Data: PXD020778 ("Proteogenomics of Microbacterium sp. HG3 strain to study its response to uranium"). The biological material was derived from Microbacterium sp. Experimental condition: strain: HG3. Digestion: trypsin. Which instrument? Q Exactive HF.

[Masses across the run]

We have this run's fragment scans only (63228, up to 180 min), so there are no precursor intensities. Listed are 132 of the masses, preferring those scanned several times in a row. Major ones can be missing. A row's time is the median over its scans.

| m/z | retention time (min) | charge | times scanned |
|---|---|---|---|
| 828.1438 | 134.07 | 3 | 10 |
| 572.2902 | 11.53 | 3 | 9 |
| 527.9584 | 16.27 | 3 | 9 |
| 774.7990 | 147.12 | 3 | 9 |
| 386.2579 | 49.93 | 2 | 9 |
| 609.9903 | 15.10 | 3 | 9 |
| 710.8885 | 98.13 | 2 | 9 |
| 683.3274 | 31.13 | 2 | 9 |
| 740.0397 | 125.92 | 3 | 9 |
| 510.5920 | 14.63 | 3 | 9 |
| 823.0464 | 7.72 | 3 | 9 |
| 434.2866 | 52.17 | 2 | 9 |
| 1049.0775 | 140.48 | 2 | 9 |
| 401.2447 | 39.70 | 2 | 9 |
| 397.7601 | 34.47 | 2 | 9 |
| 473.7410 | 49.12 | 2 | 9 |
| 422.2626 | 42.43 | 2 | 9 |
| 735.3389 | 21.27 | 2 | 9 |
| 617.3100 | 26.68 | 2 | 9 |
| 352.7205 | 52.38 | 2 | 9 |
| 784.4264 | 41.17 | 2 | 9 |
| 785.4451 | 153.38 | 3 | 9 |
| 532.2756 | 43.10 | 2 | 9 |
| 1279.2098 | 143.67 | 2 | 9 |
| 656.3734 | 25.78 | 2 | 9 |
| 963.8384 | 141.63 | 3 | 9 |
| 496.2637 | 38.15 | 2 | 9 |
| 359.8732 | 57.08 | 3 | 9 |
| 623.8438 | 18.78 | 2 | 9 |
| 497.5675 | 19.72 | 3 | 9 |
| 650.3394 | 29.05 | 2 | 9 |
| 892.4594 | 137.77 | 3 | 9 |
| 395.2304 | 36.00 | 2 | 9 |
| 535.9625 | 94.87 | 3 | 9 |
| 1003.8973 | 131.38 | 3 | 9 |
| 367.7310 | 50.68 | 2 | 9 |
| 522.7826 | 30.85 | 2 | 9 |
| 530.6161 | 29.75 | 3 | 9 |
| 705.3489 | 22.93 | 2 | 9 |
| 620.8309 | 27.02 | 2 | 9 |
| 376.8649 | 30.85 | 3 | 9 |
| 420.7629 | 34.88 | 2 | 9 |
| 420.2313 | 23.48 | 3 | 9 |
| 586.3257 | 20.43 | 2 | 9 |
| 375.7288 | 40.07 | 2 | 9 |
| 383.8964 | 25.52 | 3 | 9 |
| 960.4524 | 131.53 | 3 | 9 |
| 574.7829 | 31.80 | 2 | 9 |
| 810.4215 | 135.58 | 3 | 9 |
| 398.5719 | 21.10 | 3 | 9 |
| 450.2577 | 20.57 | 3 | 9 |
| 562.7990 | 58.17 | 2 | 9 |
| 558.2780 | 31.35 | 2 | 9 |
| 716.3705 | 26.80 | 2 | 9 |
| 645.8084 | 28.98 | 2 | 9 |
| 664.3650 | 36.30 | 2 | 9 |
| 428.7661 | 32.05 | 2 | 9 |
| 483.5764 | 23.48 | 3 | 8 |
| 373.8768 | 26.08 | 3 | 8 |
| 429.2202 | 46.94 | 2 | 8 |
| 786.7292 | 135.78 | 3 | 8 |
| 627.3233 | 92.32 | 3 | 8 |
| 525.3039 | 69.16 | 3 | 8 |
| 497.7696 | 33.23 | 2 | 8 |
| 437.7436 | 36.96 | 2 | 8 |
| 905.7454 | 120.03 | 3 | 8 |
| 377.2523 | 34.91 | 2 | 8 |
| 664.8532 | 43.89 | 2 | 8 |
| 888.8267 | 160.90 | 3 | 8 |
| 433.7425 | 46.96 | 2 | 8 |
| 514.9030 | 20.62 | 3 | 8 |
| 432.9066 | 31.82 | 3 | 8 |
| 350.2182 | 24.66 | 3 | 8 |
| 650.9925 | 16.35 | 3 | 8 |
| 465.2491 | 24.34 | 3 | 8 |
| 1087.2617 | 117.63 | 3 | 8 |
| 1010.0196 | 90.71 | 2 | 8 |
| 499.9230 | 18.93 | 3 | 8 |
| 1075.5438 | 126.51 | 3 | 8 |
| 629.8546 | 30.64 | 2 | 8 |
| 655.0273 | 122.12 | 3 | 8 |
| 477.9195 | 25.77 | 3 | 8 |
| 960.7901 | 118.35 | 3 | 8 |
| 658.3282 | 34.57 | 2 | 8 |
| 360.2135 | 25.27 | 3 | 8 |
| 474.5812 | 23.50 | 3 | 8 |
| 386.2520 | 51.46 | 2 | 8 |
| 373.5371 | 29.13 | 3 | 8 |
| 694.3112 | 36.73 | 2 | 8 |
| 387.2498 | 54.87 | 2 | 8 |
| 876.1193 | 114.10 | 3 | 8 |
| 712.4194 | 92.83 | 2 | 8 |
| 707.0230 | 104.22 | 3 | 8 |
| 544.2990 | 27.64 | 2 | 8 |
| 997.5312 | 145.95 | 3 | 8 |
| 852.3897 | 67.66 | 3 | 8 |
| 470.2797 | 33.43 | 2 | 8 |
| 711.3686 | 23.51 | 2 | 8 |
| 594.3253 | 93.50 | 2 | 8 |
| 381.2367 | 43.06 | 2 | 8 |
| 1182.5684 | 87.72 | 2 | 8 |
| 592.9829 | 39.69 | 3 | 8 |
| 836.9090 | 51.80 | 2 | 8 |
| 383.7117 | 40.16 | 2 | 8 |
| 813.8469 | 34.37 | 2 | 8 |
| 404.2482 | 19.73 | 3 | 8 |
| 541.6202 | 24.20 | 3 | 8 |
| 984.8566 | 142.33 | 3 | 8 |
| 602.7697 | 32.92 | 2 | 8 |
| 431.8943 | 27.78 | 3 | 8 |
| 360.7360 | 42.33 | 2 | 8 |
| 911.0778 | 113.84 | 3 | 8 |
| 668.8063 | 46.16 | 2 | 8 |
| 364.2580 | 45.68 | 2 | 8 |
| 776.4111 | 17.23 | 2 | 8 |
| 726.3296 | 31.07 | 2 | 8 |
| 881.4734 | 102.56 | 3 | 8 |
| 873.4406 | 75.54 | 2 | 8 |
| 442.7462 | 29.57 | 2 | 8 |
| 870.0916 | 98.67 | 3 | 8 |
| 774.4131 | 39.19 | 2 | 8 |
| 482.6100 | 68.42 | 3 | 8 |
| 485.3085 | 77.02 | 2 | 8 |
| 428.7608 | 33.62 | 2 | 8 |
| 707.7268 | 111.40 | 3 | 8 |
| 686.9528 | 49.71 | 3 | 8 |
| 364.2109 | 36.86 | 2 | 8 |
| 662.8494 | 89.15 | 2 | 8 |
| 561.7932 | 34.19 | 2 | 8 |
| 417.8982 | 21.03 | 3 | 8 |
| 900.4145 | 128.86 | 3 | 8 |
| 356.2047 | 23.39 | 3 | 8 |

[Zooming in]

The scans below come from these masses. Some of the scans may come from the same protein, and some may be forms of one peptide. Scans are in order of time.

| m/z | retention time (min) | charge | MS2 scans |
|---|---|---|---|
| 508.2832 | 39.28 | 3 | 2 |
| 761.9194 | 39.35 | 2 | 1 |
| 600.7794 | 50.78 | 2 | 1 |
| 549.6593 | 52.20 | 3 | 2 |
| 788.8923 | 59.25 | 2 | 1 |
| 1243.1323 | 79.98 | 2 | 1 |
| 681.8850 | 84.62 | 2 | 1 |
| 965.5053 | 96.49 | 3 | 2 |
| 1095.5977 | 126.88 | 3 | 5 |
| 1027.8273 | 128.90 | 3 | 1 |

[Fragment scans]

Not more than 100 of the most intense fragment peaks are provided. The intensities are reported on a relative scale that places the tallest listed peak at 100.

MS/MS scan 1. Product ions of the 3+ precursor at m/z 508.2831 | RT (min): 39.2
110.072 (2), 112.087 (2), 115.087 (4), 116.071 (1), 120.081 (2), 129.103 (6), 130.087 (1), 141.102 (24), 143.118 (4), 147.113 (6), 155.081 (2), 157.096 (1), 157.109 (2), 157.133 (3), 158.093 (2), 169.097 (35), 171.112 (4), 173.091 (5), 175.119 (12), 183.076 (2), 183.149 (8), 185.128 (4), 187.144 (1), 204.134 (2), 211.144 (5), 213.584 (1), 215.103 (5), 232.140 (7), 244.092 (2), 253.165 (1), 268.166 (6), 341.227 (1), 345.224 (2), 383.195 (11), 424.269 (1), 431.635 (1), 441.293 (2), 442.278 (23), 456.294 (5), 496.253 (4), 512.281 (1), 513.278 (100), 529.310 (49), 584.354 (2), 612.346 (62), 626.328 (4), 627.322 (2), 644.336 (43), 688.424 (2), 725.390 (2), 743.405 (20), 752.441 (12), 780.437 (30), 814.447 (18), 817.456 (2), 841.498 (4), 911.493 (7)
Best hit: RIAGDVPAVDSPIGR [strong, 95%]
Peak assignments: 513.278 -> b5 | 612.346 -> b6 | 529.310 -> y5 | 644.336 -> y6 | 169.097 -> internal-PA | 780.437 -> b8 | 141.102 -> internal-PA-CO | 442.278 -> y4 | 743.405 -> y7 | 814.447 -> y8 | 175.119 -> y1 | 752.441 -> a8 | 383.195 -> internal-DVPA | 183.149 -> internal-PI-CO | 232.140 -> y2 | 911.493 -> y9 | 268.166 -> internal-VPA | 211.144 -> internal-PI | 215.103 -> internal-DV | 496.253 -> b5-NH3 | 143.118 -> internal-AV-CO | 626.328 -> y6-H2O | 171.112 -> internal-AV | 185.128 -> internal-IA | 157.133 -> internal-IA-CO | 345.224 -> y3 | 112.087 -> imm. R-NH3 | 584.354 -> a6 | 627.322 -> y13^2 | 158.093 -> y1-NH3 | 157.109 -> y1-H2O | 244.092 -> internal-AGD | 725.390 -> y7-H2O | 512.281 -> y5-NH3 | 424.269 -> y4-H2O | 341.227 -> b3 | 253.165 -> b2-NH3

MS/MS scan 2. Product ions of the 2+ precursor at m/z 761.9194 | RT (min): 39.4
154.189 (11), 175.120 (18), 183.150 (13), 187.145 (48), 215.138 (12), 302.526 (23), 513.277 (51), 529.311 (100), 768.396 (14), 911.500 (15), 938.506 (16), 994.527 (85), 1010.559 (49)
Same neutral mass as scan 1, in a different charge state and at about the same time. The peaks in common include scan 1's b5, y1, y5 and y9.
Best hit: RIAGDVPAVDSPIGR [moderate, 75%] / RVAGEVPAVDSPIGR [very weak, 15%]
The fragments do not clearly separate these candidates.
Peak assignments (best match): 529.311 -> y5 | 994.527 -> b10 | 513.277 -> b5 | 1010.559 -> y10 | 175.120 -> y1 | 911.500 -> y9

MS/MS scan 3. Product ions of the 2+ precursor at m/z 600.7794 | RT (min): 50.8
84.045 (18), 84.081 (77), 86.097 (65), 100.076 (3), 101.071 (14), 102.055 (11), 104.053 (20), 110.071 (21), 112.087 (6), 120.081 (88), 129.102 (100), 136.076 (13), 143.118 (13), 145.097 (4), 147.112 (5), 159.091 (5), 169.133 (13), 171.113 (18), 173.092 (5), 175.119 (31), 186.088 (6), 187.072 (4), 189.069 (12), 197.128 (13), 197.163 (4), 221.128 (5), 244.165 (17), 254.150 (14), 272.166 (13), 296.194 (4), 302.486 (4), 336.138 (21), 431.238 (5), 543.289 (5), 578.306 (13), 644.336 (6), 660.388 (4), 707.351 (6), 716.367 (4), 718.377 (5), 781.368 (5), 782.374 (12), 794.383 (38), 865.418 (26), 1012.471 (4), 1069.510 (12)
Best hit: MGFASEFAGQR [very strong, 99%]
Peak assignments: 120.081 -> imm. F | 794.383 -> y7 | 175.119 -> y1 | 865.418 -> y8 | 336.138 -> b3 | 104.053 -> imm. M | 84.045 -> imm. E-H2O | 101.071 -> imm. Q | 578.306 -> y5 | 189.069 -> b2 | 1069.510 -> y10 | 102.055 -> imm. E | 707.351 -> y6 | 112.087 -> imm. R-NH3 | 431.238 -> y4

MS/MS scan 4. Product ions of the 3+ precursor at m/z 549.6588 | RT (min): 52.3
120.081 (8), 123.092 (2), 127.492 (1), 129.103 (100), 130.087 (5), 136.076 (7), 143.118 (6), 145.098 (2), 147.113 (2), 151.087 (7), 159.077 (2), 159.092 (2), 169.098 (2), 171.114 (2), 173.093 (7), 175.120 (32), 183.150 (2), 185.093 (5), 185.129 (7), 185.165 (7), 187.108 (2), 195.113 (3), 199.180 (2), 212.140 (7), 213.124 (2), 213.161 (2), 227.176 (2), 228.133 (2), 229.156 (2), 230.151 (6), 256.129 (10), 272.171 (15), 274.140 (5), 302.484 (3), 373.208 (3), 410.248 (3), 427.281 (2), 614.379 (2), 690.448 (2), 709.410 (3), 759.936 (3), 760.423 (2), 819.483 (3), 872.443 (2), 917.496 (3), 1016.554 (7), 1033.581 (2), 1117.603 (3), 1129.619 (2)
Best hit: KTTAVIVDEFVLRR [strong, 90%]
Protein: Glycosyltransferase (F6W70_05860, A0AAD3ZZV8, Microbacterium maritypicum)
Peak assignments: 175.120 -> y1 | 256.129 -> internal-TTA-H2O | 120.081 -> imm. F | 212.140 -> b2-H2O | 1016.554 -> y8-NH3 | 230.151 -> b2 | 274.140 -> internal-TTA | 373.208 -> internal-TTAV | 709.410 -> y12^2 | 819.483 -> y6 | 759.936 -> y13^2 | 917.496 -> y7-NH3 | 410.248 -> y6^2 | 213.124 -> b2-NH3 | 690.448 -> y5 | 1033.581 -> y8 | 427.281 -> y3-NH3 | 614.379 -> b6

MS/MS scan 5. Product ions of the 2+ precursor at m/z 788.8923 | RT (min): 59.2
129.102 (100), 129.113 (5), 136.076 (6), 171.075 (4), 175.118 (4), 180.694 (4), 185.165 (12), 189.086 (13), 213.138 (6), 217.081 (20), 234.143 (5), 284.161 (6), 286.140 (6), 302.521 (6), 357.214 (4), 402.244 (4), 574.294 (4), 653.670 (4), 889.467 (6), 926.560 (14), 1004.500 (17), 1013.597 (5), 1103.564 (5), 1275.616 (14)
Best hit: STLGDVDTTLGDVQR [very strong, 99%]
Peak assignments: 1004.500 -> y9 | 1275.616 -> y12 | 189.086 -> b2 | 889.467 -> y8 | 286.140 -> internal-LGD | 284.161 -> b3-H2O | 129.113 -> imm. R | 1103.564 -> y10 | 175.118 -> y1 | 402.244 -> y3 | 574.294 -> y5 | 171.075 -> b2-H2O

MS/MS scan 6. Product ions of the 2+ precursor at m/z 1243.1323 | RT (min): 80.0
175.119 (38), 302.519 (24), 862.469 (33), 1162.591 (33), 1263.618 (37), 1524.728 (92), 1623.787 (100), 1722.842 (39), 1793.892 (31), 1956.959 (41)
Best hit: KTEGIYAVVNFTATSAATQELDR [strong, 90%]
Peak assignments: 1623.787 -> y15 | 1524.728 -> y14 | 1956.959 -> y18 | 1722.842 -> y16 | 175.119 -> y1 | 1263.618 -> y12 | 862.469 -> b8 | 1162.591 -> y11 | 1793.892 -> y17

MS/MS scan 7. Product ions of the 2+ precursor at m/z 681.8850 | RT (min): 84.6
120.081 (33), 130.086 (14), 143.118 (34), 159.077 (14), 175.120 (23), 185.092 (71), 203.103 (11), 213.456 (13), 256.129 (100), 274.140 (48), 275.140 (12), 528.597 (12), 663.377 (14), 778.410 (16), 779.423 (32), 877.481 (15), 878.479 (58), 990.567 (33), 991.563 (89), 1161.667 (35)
Best hit: TTAVIVDEFVLR [very strong, 99%]
Protein: Glycosyltransferase (F6W70_05860, A0AAD3ZZV8, Microbacterium maritypicum)
Peak assignments: 256.129 -> b3-H2O | 185.092 -> b2-H2O | 274.140 -> b3 | 120.081 -> imm. F | 990.567 -> y8 | 175.120 -> y1 | 778.410 -> y6 | 877.481 -> y7 | 663.377 -> y5 | 203.103 -> b2

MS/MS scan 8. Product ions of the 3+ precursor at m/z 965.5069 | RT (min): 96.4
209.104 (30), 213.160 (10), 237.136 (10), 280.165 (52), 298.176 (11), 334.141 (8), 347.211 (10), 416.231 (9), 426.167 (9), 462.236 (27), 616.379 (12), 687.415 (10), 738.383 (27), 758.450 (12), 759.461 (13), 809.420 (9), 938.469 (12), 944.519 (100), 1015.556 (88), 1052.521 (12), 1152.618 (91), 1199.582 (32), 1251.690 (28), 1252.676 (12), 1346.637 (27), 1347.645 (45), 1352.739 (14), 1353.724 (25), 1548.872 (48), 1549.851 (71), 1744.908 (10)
Best hit: KAFDYLAENFFPVTVHAGEAAGLASIR [strong, 90%]
Peak assignments: 944.519 -> y10 | 1152.618 -> y12 | 1015.556 -> y11 | 280.165 -> internal-PVT-H2O | 1548.872 -> y16 | 1199.582 -> b10 | 209.104 -> internal-HA | 1251.690 -> y13 | 462.236 -> b4 | 1346.637 -> b11 | 738.383 -> b6 | 1352.739 -> y14 | 758.450 -> y8 | 616.379 -> y6 | 1052.521 -> b9 | 938.469 -> b8 | 298.176 -> internal-PVT | 237.136 -> internal-VH | 347.211 -> b3 | 687.415 -> y7 | 809.420 -> b7 | 426.167 -> internal-FDY | 334.141 -> internal-AFD

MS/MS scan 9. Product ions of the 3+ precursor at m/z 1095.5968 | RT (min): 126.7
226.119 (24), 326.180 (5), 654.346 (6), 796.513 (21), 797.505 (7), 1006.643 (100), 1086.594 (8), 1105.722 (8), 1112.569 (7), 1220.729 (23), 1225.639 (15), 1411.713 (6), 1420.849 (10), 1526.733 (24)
Best hit: LDLLREDEGALADDPQLSLDVPIPVLQALR [strong, 90%]
Peak assignments: 1006.643 -> y9 | 1526.733 -> b14 | 226.119 -> internal-PQ | 1220.729 -> y11 | 796.513 -> y7 | 1225.639 -> b11 | 1420.849 -> y13 | 1105.722 -> y10 | 1112.569 -> b10 | 1411.713 -> b13 | 654.346 -> internal-PQLSLD

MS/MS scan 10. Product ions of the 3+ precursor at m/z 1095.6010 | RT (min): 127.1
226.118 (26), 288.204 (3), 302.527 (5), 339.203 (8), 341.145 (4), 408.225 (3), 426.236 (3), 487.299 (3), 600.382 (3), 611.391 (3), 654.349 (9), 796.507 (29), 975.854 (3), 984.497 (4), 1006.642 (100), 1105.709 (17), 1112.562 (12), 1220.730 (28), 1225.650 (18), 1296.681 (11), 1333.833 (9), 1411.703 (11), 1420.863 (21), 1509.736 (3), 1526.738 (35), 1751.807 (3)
The same precursor as scan 9 and at about the same time. Shared peaks include that scan's b11, b13, b14, y7, y9, y10, y11 and y13.
Best hit: LDLLREDEGALADDPQLSLDVPIPVLQALR [very strong, 99%]
Peak assignments: 1006.642 -> y9 | 1526.738 -> b14 | 796.507 -> y7 | 1220.730 -> y11 | 226.118 -> internal-PQ | 1420.863 -> y13 | 1225.650 -> b11 | 1105.709 -> y10 | 1112.562 -> b10 | 1411.703 -> b13 | 1296.681 -> b12 | 654.349 -> internal-PQLSLD | 1333.833 -> y12 | 339.203 -> internal-PQL | 984.497 -> b8 | 341.145 -> internal-DPQ | 426.236 -> internal-PQLS | 487.299 -> y4 | 611.391 -> b5 | 600.382 -> y5 | 288.204 -> y2

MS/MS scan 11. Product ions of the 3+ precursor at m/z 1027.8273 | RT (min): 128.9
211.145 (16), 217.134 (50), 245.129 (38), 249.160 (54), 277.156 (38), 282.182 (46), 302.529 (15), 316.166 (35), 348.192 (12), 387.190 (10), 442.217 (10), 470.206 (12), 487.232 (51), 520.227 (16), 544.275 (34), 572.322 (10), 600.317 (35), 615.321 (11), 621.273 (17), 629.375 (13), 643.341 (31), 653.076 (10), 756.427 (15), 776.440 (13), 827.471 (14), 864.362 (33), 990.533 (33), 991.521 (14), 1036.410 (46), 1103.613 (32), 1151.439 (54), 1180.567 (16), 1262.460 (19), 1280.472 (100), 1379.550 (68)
Best hit: YIAPIAFDVIPFAGNLVEDGDNETDEEK [strong, 90%]
Peak assignments: 1280.472 -> y11 | 1379.550 -> y12 | 249.160 -> a2 | 1151.439 -> y10 | 487.232 -> internal-PFAGN | 217.134 -> internal-PF-CO | 282.182 -> internal-IAP | 1036.410 -> y9 | 277.156 -> b2 | 245.129 -> internal-PF | 600.317 -> internal-PFAGNL | 316.166 -> internal-PFA | 544.275 -> internal-PIAFD | 990.533 -> b9 | 864.362 -> y7 | 1103.613 -> b10 | 1262.460 -> y11-H2O | 621.273 -> y5 | 520.227 -> y4 | 211.145 -> internal-PI | 776.440 -> b7 | 348.192 -> b3 | 387.190 -> y3-H2O

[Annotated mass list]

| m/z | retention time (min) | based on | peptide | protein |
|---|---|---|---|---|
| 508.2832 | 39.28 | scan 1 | RIAGDVPAVDSPIGR | - |
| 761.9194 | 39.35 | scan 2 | RIAGDVPAVDSPIGR (uncertain) | - |
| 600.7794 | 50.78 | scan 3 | MGFASEFAGQR | - |
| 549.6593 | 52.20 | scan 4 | KTTAVIVDEFVLRR | Glycosyltransferase (A0AAD3ZZV8) |
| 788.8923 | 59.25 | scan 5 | STLGDVDTTLGDVQR | - |
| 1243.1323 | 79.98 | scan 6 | KTEGIYAVVNFTATSAATQELDR | - |
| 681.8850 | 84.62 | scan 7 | TTAVIVDEFVLR | Glycosyltransferase (A0AAD3ZZV8) |
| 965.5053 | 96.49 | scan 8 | KAFDYLAENFFPVTVHAGEAAGLASIR | - |
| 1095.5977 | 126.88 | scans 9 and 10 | LDLLREDEGALADDPQLSLDVPIPVLQALR | - |
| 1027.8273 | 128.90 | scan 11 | YIAPIAFDVIPFAGNLVEDGDNETDEEK | - |

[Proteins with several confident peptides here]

- Scans 4 and 7: 2 peptides of Glycosyltransferase (F6W70_05860, A0AAD3ZZV8, Microbacterium maritypicum). These scans cover residues 208-221 of its 322 residues.